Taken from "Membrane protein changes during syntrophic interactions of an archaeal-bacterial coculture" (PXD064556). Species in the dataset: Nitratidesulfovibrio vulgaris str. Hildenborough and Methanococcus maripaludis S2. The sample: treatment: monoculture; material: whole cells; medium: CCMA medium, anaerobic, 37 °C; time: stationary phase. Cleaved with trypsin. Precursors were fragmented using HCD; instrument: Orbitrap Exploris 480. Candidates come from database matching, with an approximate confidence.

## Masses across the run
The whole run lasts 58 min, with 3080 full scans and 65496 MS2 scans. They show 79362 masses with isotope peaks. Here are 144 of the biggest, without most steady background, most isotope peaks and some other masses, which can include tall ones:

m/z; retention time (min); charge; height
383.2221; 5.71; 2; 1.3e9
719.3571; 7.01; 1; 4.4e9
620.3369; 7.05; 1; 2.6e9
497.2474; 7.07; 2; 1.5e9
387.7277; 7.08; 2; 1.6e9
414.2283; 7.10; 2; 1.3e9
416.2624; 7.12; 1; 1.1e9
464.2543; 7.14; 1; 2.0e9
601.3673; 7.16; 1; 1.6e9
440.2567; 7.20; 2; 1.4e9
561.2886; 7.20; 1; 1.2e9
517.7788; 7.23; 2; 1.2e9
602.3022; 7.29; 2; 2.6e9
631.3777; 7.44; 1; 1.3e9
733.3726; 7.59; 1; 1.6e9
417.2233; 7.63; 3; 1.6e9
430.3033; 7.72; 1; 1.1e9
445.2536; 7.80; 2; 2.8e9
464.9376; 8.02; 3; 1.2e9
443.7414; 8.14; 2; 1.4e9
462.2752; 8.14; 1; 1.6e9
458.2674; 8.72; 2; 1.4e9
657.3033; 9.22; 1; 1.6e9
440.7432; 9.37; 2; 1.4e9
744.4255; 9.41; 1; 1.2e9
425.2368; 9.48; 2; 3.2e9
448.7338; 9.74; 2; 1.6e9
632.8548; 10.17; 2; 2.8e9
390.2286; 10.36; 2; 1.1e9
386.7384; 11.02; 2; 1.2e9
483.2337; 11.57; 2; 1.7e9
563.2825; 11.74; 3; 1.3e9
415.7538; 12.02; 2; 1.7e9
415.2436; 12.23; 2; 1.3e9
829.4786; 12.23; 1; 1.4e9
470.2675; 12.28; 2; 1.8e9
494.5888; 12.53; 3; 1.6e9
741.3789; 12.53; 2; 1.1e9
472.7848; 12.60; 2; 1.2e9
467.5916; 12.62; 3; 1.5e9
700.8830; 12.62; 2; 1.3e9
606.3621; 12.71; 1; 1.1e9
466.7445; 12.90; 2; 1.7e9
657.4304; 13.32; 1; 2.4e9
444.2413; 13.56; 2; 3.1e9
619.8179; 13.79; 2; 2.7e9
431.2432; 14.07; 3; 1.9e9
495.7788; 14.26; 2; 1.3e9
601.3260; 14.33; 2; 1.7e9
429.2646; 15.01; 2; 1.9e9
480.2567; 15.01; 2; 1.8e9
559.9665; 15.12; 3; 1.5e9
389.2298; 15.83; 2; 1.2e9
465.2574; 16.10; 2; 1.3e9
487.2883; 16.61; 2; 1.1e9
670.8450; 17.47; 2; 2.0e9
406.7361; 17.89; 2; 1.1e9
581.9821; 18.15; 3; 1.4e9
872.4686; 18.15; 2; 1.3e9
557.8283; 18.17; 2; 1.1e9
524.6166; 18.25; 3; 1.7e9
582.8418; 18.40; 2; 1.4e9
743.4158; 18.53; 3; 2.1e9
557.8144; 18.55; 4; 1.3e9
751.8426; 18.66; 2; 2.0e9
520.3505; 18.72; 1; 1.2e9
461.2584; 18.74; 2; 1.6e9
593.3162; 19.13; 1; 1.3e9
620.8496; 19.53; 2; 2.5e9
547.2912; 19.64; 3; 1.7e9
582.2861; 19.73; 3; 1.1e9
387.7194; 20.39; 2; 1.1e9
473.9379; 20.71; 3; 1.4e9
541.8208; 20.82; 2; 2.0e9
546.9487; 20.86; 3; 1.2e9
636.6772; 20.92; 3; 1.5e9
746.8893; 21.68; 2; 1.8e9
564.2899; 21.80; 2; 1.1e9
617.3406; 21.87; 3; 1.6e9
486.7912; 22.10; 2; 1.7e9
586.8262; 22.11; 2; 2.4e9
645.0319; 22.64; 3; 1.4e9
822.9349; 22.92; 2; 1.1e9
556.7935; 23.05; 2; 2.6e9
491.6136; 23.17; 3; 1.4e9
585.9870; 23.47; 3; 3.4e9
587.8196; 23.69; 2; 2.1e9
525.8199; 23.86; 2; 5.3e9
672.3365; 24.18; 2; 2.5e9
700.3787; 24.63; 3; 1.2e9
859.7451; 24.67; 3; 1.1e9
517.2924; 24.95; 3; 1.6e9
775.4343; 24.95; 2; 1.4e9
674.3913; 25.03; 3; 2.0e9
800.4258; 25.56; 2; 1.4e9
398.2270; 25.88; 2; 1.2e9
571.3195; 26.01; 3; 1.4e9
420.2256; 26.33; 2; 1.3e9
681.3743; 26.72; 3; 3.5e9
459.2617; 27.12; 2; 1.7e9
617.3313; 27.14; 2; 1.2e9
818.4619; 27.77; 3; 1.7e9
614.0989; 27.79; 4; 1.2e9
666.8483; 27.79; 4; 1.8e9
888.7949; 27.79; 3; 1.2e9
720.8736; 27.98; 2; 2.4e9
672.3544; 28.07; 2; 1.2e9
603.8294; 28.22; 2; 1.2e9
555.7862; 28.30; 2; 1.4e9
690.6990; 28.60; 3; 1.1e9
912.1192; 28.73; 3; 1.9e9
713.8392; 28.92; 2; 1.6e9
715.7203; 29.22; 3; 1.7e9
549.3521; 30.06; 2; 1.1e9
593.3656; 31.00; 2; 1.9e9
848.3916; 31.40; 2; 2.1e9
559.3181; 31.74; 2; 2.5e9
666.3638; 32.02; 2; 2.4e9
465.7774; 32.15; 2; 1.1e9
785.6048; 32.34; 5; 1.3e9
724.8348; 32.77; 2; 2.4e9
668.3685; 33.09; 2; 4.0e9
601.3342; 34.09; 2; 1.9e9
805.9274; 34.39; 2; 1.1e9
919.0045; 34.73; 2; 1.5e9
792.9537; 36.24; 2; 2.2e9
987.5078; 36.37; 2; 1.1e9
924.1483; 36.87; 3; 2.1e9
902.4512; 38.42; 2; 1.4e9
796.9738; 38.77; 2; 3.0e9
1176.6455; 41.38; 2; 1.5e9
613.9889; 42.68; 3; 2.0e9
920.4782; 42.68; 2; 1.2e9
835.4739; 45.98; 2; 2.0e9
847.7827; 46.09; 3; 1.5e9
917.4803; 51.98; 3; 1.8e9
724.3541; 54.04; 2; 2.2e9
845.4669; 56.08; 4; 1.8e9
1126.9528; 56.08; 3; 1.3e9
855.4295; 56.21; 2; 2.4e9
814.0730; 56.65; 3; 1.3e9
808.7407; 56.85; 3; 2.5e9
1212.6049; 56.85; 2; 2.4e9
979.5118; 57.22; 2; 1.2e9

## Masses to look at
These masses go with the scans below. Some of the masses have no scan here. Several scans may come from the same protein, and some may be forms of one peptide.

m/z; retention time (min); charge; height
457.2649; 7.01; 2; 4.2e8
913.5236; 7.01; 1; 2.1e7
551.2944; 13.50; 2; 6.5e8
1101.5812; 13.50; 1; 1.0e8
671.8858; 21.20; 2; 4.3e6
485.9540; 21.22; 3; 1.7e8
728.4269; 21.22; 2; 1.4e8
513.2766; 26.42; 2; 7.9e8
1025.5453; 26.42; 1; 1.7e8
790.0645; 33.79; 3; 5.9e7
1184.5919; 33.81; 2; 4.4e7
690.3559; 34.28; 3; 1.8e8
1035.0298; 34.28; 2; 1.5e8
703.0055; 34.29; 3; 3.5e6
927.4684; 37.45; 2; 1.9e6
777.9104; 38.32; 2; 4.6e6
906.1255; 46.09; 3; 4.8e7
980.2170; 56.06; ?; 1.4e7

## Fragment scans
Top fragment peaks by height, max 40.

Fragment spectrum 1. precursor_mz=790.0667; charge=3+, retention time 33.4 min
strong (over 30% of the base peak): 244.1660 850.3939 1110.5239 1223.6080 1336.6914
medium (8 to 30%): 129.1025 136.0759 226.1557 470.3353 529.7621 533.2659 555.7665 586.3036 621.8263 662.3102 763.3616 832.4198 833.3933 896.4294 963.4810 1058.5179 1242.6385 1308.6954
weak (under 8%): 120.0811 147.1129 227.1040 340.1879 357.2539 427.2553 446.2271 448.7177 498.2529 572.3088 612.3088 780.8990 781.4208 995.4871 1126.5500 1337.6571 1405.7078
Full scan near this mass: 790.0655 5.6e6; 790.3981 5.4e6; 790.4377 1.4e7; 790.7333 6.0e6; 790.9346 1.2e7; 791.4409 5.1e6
Putative peptide: AAEDKFGLPEIAYISTESKQGN
Posterior probability: 0.90
Protein: Large ribosomal subunit protein uL3 (rpl3, Q6LX10)
Assigned peaks:
imm(F) 120.08
imm(Y) 136.08
int. LPE 340.19
y(4) 446.23
b(10) 2+ 529.76
y(5) 533.27
b(11) 2+ 586.30
b(12) 2+ 621.83
b(6) 662.31
y(7) 763.36
b(8) 832.42
y(8) 850.39
y(9) 963.48
b(10) 1058.52
y(10) 1126.55
b(12) 1242.64
b(13) 1405.71
Another precursor seems to contribute: YRGNEYLVDLLPK, charge 2, m/z 790.43; its peaks: y(1) 147.11, y(2) 244.17, y(4) 470.34, b(7) 896.43, b(9) 1110.52, b(10) 1223.61, b(11) 1336.69

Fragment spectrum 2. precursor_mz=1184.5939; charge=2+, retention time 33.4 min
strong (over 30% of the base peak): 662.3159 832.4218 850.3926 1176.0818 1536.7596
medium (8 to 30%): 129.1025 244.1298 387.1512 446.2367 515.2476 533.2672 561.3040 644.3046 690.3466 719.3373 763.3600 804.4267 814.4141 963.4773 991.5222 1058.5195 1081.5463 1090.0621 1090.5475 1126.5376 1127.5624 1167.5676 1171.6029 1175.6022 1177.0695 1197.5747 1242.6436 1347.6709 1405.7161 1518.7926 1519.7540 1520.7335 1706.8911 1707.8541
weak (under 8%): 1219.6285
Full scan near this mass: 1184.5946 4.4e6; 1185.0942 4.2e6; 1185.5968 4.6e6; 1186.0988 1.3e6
The same neutral mass as scan 1, in a different charge state and at about the same time. The peaks in common include that scan's b(12), b(13), y(4), y(5), y(7), y(8), y(9) and y(10).
Putative peptide: AAEDKFGLPEIAYISTESKQGN
Posterior probability: 0.99
Protein: Large ribosomal subunit protein uL3 (rpl3, Q6LX10)
Assigned peaks:
a(3) 244.13
b(4) 387.15
y(4) 446.24
b(5) 515.25
y(5) 533.27
b(6)-H2O 644.30
b(6) 662.32
b(7) 719.34
y(7) 763.36
a(8) 804.43
b(8)-H2O 814.41
b(8) 832.42
y(8) 850.39
y(9) 963.48
y(18) 2+ 991.52
b(10) 1058.52
b(20)-NH3 2+ 1081.55
b(20) 2+ 1090.06
y(10) 1126.54
b(11) 1171.60
precursor-NH3 2+ 1176.08
y(11) 1197.57
b(12) 1242.64
b(13) 1405.72
b(14) 1518.79
y(14) 1536.76

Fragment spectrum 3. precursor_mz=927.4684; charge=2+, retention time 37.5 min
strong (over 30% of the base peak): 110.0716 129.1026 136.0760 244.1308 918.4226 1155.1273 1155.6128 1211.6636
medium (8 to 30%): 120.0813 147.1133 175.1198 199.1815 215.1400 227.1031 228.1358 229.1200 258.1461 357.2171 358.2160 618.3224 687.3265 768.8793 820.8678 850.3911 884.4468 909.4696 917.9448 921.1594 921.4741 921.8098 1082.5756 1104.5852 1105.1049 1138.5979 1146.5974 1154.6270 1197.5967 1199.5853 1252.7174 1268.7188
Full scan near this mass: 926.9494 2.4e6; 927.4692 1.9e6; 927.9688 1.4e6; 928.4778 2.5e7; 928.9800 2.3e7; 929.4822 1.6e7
Putative peptide: FGLPEIAYISTESKQGN
Posterior probability: 0.60
Not ruled out: none of these (prob. 0.40)
Protein: Large ribosomal subunit protein uL3 (rpl3, Q6LX10), if the peptide is right
Assigned peaks:
imm(F) 120.08
imm(Y) 136.08
y(14) 2+ 768.88
y(8) 850.39
y(11) 1197.60

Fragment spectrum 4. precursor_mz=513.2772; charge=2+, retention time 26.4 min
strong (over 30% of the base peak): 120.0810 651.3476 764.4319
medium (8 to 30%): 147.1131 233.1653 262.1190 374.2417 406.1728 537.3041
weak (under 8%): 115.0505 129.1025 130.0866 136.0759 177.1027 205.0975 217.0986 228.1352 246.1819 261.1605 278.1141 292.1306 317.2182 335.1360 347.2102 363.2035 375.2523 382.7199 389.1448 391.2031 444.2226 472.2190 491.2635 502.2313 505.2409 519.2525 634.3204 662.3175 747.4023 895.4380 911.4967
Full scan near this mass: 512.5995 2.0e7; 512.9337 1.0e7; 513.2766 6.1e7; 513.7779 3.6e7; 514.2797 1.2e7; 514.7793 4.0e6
Putative peptide: GGFLNYGAVK
Posterior probability: 0.99
Protein: Large ribosomal subunit protein uL3 (rpl3, Q6LX10)
Assigned peaks:
b(2) 115.05
imm(F) 120.08
y(1)-H2O 129.10
y(1)-NH3 130.09
imm(Y) 136.08
y(1) 147.11
int. GF-CO 177.10
int. GF 205.10
int. LN 228.14
int. FL-CO 233.17
y(2) 246.18
int. FL 261.16
b(3) 262.12
int. NY 278.11
int. YGA 292.13
y(3) 317.22
int. NYG 335.14
y(4) 374.24
y(7) 2+ 382.72
int. NYGA 406.17
b(5)-NH3 472.22
y(5) 537.30
y(6)-NH3 634.32
y(6) 651.35
y(7)-NH3 747.40
y(7) 764.43
y(8) 911.50

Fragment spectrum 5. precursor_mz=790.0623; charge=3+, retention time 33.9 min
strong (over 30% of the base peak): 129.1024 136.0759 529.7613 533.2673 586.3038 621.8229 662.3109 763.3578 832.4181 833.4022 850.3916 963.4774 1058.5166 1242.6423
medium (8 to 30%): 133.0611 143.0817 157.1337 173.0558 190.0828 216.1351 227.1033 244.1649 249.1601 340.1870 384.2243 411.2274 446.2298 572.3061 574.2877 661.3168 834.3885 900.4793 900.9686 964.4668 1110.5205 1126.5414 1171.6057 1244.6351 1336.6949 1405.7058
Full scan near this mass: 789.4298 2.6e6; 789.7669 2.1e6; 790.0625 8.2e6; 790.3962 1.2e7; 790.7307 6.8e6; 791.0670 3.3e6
Same neutral mass as scan 2, at another charge. The peaks in common include scan 2's b(11), b(12), b(13), y(5), y(7), y(8), y(9) and y(10).
Putative peptide: AAEDKFGLPEIAYISTESKQGN
Posterior probability: 0.99
Protein: Large ribosomal subunit protein uL3 (rpl3, Q6LX10)
Assigned peaks:
y(1) 133.06
imm(Y) 136.08
b(2) 143.08
y(2)-NH3 173.06
y(2) 190.08
int. SK 216.14
int. PE 227.10
int. LPE 340.19
int. PEIA 411.23
b(10) 2+ 529.76
y(5) 533.27
int. PEIAY 574.29
b(11) 2+ 586.30
b(12) 2+ 621.82
b(6) 662.31
y(7) 763.36
b(8) 832.42
y(8) 850.39
y(9) 963.48
b(10) 1058.52
y(10) 1126.54
b(11) 1171.61
b(12) 1242.64
b(13) 1405.71

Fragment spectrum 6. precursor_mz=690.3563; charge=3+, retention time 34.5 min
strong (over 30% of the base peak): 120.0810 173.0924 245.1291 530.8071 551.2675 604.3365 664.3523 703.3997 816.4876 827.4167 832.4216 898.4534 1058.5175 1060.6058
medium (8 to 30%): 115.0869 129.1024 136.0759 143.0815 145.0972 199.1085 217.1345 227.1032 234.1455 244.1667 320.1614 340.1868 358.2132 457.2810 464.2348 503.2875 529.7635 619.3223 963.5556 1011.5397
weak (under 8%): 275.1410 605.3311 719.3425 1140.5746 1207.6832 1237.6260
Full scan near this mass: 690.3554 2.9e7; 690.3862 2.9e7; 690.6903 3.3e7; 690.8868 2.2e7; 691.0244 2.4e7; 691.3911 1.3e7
Against scan 5, this peptide measures about 299.12 Da lighter. Recurring here: that scan's b(2), b(8), b(10) and b(10) 2+. Moved by the same mass: that scan's y(5) to 234.15 (y(2) here), y(7) to 464.23 (y(4) here), y(8) to 551.27 (y(5) here), y(9) to 664.35 (y(6) here), y(10) to 827.42 (y(7) here).
Putative peptide: AAEDKFGLPEIAYISTESK
Posterior probability: 0.99
Protein: Large ribosomal subunit protein uL3 (rpl3, Q6LX10)
Assigned peaks:
a(2) 115.09
imm(F) 120.08
y(1)-H2O 129.10
imm(Y) 136.08
b(2) 143.08
y(3)-H2O 2+ 173.09
int. PE-CO 199.11
int. PE 227.10
y(2) 234.15
int. LPE 340.19
y(4) 464.23
b(10) 2+ 529.76
y(5) 551.27
y(11) 2+ 619.32
y(6) 664.35
b(7) 719.34
y(7) 827.42
b(8) 832.42
y(8) 898.45
y(9) 1011.54
b(10) 1058.52
y(10) 1140.57
y(11) 1237.63

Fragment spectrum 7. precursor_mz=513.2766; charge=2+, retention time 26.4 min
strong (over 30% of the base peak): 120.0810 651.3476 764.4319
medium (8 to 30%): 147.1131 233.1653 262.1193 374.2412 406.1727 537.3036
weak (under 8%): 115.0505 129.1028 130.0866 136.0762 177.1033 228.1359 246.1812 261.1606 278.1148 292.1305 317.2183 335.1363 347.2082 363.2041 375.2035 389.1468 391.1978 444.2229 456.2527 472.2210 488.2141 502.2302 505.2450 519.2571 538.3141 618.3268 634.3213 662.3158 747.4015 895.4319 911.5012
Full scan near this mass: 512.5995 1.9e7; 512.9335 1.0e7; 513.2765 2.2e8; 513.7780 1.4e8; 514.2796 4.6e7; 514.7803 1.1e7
Same precursor as scan 4 and at about the same time. Recurring here: that scan's y(1), y(2), y(3), y(4), y(5), y(6), y(7) and y(8).
Putative peptide: GGFLNYGAVK
Posterior probability: 0.99
Protein: Large ribosomal subunit protein uL3 (rpl3, Q6LX10)
Assigned peaks:
b(2) 115.05
imm(F) 120.08
y(1)-H2O 129.10
y(1)-NH3 130.09
imm(Y) 136.08
y(1) 147.11
int. LN 228.14
int. FL-CO 233.17
y(2) 246.18
int. FL 261.16
b(3) 262.12
int. NY 278.11
int. YGA 292.13
y(3) 317.22
int. NYG 335.14
a(4) 347.21
y(4) 374.24
b(4) 375.20
int. LNY 391.20
int. NYGA 406.17
y(8) 2+ 456.25
b(5)-NH3 472.22
y(5) 537.30
y(6)-NH3 634.32
y(6) 651.35
y(7)-NH3 747.40
y(7) 764.43
y(8) 911.50

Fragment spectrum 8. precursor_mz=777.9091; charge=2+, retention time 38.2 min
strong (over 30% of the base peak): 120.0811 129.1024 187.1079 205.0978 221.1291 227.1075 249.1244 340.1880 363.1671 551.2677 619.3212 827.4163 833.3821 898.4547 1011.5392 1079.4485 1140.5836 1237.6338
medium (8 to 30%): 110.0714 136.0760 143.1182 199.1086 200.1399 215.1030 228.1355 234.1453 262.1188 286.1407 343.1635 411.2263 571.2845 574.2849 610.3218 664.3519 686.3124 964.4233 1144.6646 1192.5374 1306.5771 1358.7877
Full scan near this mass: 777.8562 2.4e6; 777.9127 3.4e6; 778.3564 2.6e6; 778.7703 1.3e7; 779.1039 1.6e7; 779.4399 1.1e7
Compared with scan 6, this peptide measures about 514.24 Da lighter. Shared peaks include that scan's y(5), y(6), y(7), y(8), y(9), y(10), y(11) and y(11) 2+. Moved by the same mass: scan 6's b(7) to 205.10 (b(2) here).
Putative peptide: FGLPEIAYISTESK
Posterior probability: 0.99
Protein: Large ribosomal subunit protein uL3 (rpl3, Q6LX10)
Assigned peaks:
imm(F) 120.08
y(1)-H2O 129.10
imm(Y) 136.08
b(2) 205.10
y(2) 234.15
int. LPE 340.19
int. PEIA 411.23
y(5) 551.27
int. PEIAY 574.28
y(11)-H2O 2+ 610.32
y(11) 2+ 619.32
y(6) 664.35
y(7) 827.42
y(8) 898.45
y(9) 1011.54
y(10) 1140.58
y(11) 1237.63

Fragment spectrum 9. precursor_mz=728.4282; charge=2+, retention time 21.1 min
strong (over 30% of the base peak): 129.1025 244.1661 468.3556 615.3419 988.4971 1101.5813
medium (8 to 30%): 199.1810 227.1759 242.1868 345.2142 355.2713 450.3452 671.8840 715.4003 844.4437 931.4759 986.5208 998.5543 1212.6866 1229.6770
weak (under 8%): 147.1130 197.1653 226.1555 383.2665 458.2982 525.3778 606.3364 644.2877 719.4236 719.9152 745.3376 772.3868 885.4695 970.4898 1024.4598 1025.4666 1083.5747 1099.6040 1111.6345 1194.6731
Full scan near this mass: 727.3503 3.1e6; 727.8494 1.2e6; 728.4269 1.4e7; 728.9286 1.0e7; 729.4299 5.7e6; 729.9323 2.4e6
Putative peptide: ILKLGSEGAEITPK
Posterior probability: 0.99
Protein: Large ribosomal subunit protein uL3 (rpl3, Q6LX10)
Assigned peaks:
y(1)-H2O 129.10
y(1) 147.11
a(2) 199.18
y(2)-H2O 226.16
b(2) 227.18
int. LK 242.19
y(2) 244.17
y(3) 345.21
b(3) 355.27
b(4)-H2O 450.35
y(4) 458.30
b(4) 468.36
b(5) 525.38
y(12)-H2O 2+ 606.34
y(12) 2+ 615.34
y(13) 2+ 671.88
y(7) 715.40
precursor-H2O 2+ 719.42
precursor-NH3 2+ 719.92
y(8) 844.44
y(9) 931.48
y(10)-H2O 970.49
y(10) 988.50
b(10) 998.55
y(11)-H2O 1083.57
y(11) 1101.58
b(11) 1111.63
b(12)-H2O 1194.67
b(12) 1212.69
y(12) 1229.68

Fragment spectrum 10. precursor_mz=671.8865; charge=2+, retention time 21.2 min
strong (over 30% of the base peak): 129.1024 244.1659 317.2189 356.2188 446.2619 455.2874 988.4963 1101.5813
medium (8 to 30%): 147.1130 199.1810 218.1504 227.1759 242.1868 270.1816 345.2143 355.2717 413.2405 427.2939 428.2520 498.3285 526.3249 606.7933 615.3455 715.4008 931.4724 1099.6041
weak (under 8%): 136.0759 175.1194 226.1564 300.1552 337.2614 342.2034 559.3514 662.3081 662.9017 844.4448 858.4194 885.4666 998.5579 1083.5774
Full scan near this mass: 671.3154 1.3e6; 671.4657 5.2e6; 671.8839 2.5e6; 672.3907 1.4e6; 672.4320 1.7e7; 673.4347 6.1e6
Compared with scan 9, the neutral mass is about 113.08 Da lighter. The two peak together, so the shorter may have broken off the longer in the ion source. Shared peaks include that scan's y(2), y(3), y(7), y(8), y(9), y(10), y(11) and y(12) 2+. Shifted by that mass: scan 9's b(3) to 242.19 (b(2) here), b(4) to 355.27 (b(3) here), b(10) to 885.47 (b(9) here), b(11) to 998.56 (b(10) here), b(12) to 1099.60 (b(11) here).
Putative peptide: LKLGSEGAEITPK
Posterior probability: 0.99
Protein: Large ribosomal subunit protein uL3 (rpl3, Q6LX10)
Assigned peaks:
y(1)-H2O 129.10
y(1) 147.11
y(2)-H2O 226.16
b(2) 242.19
y(2) 244.17
b(3)-H2O 337.26
y(3) 345.21
b(3) 355.27
y(12) 2+ 615.35
y(7) 715.40
y(8) 844.44
b(9) 885.47
y(9) 931.47
y(10) 988.50
b(10) 998.56
y(11)-H2O 1083.58
b(11) 1099.60
y(11) 1101.58

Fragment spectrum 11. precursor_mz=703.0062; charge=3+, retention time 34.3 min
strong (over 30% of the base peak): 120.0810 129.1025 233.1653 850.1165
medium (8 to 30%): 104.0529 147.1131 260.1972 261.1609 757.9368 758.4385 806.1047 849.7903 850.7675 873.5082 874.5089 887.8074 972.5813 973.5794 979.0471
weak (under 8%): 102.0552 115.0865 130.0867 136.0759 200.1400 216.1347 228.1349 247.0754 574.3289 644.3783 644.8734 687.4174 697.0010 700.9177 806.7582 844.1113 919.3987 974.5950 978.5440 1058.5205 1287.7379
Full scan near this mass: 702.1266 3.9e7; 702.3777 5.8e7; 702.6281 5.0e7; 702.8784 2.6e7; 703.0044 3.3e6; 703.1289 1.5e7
Putative peptide: AAEDKFGLPEIAYISTESK and a calcium ion in place of two protons (+37.947 Da), position not fixed by the fragments
Posterior probability: 0.30
Not ruled out: M(+15.99)DYDRNHEEIENVKIGK isolated at M+1 (prob. 0.20); none of these (prob. 0.50)
More than one sequence is compatible with the scan.
Protein: Large ribosomal subunit protein uL3 (rpl3, Q6LX10), if the peptide is right
Assigned peaks for the first candidate:
imm(E) 102.06
a(2) 115.09
imm(F) 120.08
y(1)-H2O 129.10
y(1)-NH3 130.09
imm(Y) 136.08
y(1) 147.11
y(2)-H2O 216.13
precursor-H2O 3+ 697.00

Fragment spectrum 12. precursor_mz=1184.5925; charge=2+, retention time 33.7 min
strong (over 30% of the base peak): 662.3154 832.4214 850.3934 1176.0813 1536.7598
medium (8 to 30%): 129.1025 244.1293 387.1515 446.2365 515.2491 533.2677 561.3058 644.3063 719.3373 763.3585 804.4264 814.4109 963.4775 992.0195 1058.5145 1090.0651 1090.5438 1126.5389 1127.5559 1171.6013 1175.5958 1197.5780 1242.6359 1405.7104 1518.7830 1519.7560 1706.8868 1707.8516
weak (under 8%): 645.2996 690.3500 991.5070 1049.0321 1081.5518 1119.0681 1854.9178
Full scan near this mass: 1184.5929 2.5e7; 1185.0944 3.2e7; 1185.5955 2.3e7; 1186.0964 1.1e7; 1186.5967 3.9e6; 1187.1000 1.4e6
Same precursor as scan 2 and at about the same time. The peaks in common include scan 2's y(5), y(7), y(8), y(9), y(10), y(11), y(14) and y(18) 2+.
Putative peptide: AAEDKFGLPEIAYISTESKQGN
Posterior probability: 0.99
Protein: Large ribosomal subunit protein uL3 (rpl3, Q6LX10)
Assigned peaks:
a(3) 244.13
b(4) 387.15
y(4) 446.24
b(5) 515.25
y(5) 533.27
b(6)-H2O 644.31
b(6) 662.32
b(7) 719.34
y(7) 763.36
a(8) 804.43
b(8)-H2O 814.41
b(8) 832.42
y(8) 850.39
y(9) 963.48
y(18) 2+ 991.51
y(19) 2+ 1049.03
b(10) 1058.51
y(10) 1126.54
b(11) 1171.60
precursor-H2O 2+ 1175.60
precursor-NH3 2+ 1176.08
y(11) 1197.58
b(12) 1242.64
b(13) 1405.71
b(14) 1518.78
y(14) 1536.76

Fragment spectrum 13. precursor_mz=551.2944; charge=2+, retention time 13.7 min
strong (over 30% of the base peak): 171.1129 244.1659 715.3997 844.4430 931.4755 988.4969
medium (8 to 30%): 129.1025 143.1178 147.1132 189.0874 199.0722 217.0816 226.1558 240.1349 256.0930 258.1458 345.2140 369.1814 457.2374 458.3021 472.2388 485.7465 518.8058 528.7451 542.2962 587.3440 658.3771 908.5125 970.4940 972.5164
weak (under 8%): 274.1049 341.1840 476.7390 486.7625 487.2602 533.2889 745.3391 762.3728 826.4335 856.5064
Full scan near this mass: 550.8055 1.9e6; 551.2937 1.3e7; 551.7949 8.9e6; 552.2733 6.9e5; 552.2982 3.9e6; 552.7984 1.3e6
Against scan 10, this peptide measures about 241.18 Da lighter. Shared peaks include that scan's y(1), y(2), y(3), y(7), y(8), y(9) and y(10).
Putative peptide: LGSEGAEITPK
Posterior probability: 0.99
Protein: Large ribosomal subunit protein uL3 (rpl3, Q6LX10)
Assigned peaks:
y(1)-H2O 129.10
a(2) 143.12
y(1) 147.11
b(2) 171.11
int. SE-CO 189.09
int. SE-H2O 199.07
int. SE 217.08
y(2)-H2O 226.16
b(3)-H2O 240.13
y(2) 244.17
int. GSE-H2O 256.09
b(3) 258.15
int. GSE 274.10
y(3) 345.21
b(4)-H2O 369.18
y(9)-H2O 2+ 457.24
y(4) 458.30
y(10)-H2O 2+ 485.75
y(5) 587.34
y(6) 658.38
y(7) 715.40
y(8)-H2O 826.43
y(8) 844.44
y(9) 931.48
y(10)-H2O 970.49
y(10) 988.50

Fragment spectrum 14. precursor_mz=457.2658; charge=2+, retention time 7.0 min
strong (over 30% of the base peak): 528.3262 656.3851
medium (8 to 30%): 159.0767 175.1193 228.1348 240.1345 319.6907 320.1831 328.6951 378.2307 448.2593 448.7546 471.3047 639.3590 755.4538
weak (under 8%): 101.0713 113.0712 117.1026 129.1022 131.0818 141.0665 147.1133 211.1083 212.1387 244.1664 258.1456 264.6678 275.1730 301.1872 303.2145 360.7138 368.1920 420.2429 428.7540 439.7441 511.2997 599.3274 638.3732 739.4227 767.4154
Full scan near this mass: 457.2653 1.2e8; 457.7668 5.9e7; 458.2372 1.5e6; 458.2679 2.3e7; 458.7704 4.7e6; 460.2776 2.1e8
Putative peptide: GTVQGPAKR
Posterior probability: 0.99
Protein: Large ribosomal subunit protein uL3 (rpl3, Q6LX10)
Assigned peaks:
imm(Q) 101.07
a(2) 131.08
b(2)-H2O 141.07
b(2) 159.08
y(1) 175.12
int. VQ 228.13
b(3)-H2O 240.13
b(3) 258.15
y(5) 2+ 264.67
y(2) 303.21
y(6)-NH3 2+ 320.18
y(6) 2+ 328.70
b(4)-H2O 368.19
y(7) 2+ 378.23
y(8)-NH3 2+ 420.24
y(8) 2+ 428.75
precursor-H2O 2+ 448.26
precursor-NH3 2+ 448.75
y(4) 471.30
y(5)-NH3 511.30
y(5) 528.33
y(6)-NH3 639.36
y(6) 656.39
y(7) 755.45

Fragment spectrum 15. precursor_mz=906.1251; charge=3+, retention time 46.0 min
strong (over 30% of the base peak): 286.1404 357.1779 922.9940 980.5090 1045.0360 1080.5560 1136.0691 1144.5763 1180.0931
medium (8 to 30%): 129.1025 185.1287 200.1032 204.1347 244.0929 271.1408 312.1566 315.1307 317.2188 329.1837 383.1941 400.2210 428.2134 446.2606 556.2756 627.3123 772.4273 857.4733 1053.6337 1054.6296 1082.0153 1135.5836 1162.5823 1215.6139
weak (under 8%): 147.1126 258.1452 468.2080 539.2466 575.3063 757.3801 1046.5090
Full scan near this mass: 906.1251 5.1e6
Putative peptide: unassigned

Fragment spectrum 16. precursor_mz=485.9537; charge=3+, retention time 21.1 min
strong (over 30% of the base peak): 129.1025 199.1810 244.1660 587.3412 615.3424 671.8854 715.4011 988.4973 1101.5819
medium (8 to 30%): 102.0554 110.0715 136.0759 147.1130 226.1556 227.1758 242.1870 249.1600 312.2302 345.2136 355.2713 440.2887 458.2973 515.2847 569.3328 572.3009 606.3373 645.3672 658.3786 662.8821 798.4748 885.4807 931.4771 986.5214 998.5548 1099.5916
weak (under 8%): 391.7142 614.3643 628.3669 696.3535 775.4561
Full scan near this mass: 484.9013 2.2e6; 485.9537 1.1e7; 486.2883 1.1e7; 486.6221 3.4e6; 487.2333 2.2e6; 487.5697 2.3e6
Same neutral mass as scan 9, at another charge and at about the same time. Shared peaks include scan 9's y(3), y(4), y(7), y(9), y(10), y(11), y(12) 2+ and y(13) 2+.
Putative peptide: ILKLGSEGAEITPK
Posterior probability: 0.99
Protein: Large ribosomal subunit protein uL3 (rpl3, Q6LX10)
Assigned peaks:
imm(E) 102.06
y(1)-H2O 129.10
y(1) 147.11
a(2) 199.18
y(2)-H2O 226.16
b(2) 227.18
int. LK 242.19
y(2) 244.17
y(3) 345.21
b(3) 355.27
y(4)-H2O 440.29
y(4) 458.30
y(5)-H2O 569.33
y(5) 587.34
y(12)-H2O 2+ 606.34
y(12) 2+ 615.34
y(6) 658.38
y(13)-H2O 2+ 662.88
y(13) 2+ 671.89
y(7) 715.40
b(8) 798.47
y(9) 931.48
y(10) 988.50
b(10) 998.55
y(11) 1101.58

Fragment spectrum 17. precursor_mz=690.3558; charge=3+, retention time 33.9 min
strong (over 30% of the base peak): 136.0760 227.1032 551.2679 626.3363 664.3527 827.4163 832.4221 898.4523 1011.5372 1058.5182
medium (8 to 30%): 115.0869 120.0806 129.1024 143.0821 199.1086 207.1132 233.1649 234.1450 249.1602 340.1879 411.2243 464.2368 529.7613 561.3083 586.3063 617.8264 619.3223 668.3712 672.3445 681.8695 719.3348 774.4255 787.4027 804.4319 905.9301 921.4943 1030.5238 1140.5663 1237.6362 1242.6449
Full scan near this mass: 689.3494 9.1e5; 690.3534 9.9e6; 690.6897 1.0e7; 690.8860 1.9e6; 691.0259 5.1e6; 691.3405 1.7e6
The same precursor as scan 6. The peaks in common include that scan's y(4), y(5), y(6), y(7), y(8), y(9), y(11) and y(11) 2+.
Putative peptide: AAEDKFGLPEIAYISTESK
Posterior probability: 0.99
Protein: Large ribosomal subunit protein uL3 (rpl3, Q6LX10)
Assigned peaks:
a(2) 115.09
imm(F) 120.08
y(1)-H2O 129.10
imm(Y) 136.08
b(2) 143.08
int. PE-CO 199.11
int. PE 227.10
y(2) 234.15
int. LPE 340.19
int. PEIA 411.22
y(4) 464.24
b(10) 2+ 529.76
y(5) 551.27
b(11) 2+ 586.31
y(11) 2+ 619.32
y(6) 664.35
b(7) 719.33
a(8) 804.43
y(7) 827.42
b(8) 832.42
y(8) 898.45
y(9) 1011.54
a(10) 1030.52
b(10) 1058.52
y(11) 1237.64
b(12) 1242.64

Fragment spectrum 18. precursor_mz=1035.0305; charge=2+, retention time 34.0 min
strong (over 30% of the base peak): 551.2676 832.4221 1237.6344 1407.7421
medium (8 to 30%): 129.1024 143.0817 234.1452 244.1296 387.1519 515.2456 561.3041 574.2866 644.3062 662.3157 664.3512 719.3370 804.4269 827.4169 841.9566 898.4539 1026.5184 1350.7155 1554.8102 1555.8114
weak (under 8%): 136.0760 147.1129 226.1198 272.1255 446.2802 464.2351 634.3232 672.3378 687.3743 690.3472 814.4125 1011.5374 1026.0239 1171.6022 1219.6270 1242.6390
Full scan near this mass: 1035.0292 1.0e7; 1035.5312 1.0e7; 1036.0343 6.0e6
The same neutral mass as scan 6, in a different charge state. The peaks in common include that scan's y(2), y(4), y(5), y(6), y(7), y(8), y(9) and y(11).
Putative peptide: AAEDKFGLPEIAYISTESK
Posterior probability: 0.99
Protein: Large ribosomal subunit protein uL3 (rpl3, Q6LX10)
Assigned peaks:
y(1)-H2O 129.10
imm(Y) 136.08
b(2) 143.08
y(1) 147.11
y(2) 234.15
a(3) 244.13
b(3) 272.13
b(4) 387.15
int. KFGL 446.28
y(4) 464.24
b(5) 515.25
y(5) 551.27
int. PEIAY 574.29
a(6) 634.32
b(6)-H2O 644.31
b(6) 662.32
y(6) 664.35
int. PEIAYI 687.37
b(7) 719.34
a(8) 804.43
b(8)-H2O 814.41
y(7) 827.42
b(8) 832.42
y(15) 2+ 841.96
y(8) 898.45
y(9) 1011.54
precursor-H2O 2+ 1026.02
precursor-NH3 2+ 1026.52
b(11) 1171.60
y(11)-H2O 1219.63
y(11) 1237.63
b(12) 1242.64
y(12) 1350.72
y(13) 1407.74
y(14) 1554.81
y(14) isotope 1555.81

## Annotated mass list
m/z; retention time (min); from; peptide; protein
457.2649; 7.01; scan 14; GTVQGPAKR; rpl3
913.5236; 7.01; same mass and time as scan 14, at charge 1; GTVQGPAKR; rpl3
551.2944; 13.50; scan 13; LGSEGAEITPK; rpl3
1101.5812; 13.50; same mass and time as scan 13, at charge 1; LGSEGAEITPK; rpl3
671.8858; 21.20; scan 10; LKLGSEGAEITPK; rpl3
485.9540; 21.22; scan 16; ILKLGSEGAEITPK; rpl3
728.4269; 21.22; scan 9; ILKLGSEGAEITPK; rpl3
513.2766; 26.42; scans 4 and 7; GGFLNYGAVK; rpl3
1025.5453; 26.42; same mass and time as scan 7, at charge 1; GGFLNYGAVK; rpl3
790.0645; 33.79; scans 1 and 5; AAEDKFGLPEIAYISTESKQGN; rpl3
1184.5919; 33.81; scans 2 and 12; AAEDKFGLPEIAYISTESKQGN; rpl3
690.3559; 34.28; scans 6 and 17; AAEDKFGLPEIAYISTESK; rpl3
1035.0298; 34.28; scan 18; AAEDKFGLPEIAYISTESK; rpl3
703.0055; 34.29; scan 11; AAEDKFGLPEIAYISTESK + a calcium ion in place of two protons (+37.947 Da) (site open) (only a guess); rpl3, if the peptide is right
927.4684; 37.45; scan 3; FGLPEIAYISTESKQGN (uncertain); rpl3, if the peptide is right
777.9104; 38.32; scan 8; FGLPEIAYISTESK; rpl3
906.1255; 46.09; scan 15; no label; -
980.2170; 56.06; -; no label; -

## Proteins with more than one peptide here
- Scans 1, 2, 4, 5, 6, 7, 8, 9, 10, 12, 13, 14, 16, 17 and 18: 8 peptides of Large ribosomal subunit protein uL3 (rpl3, Q6LX10). These scans cover residues 264-287, 295-303 and 313-334 of its 334 residues. Scans 3 and 11 may belong here too.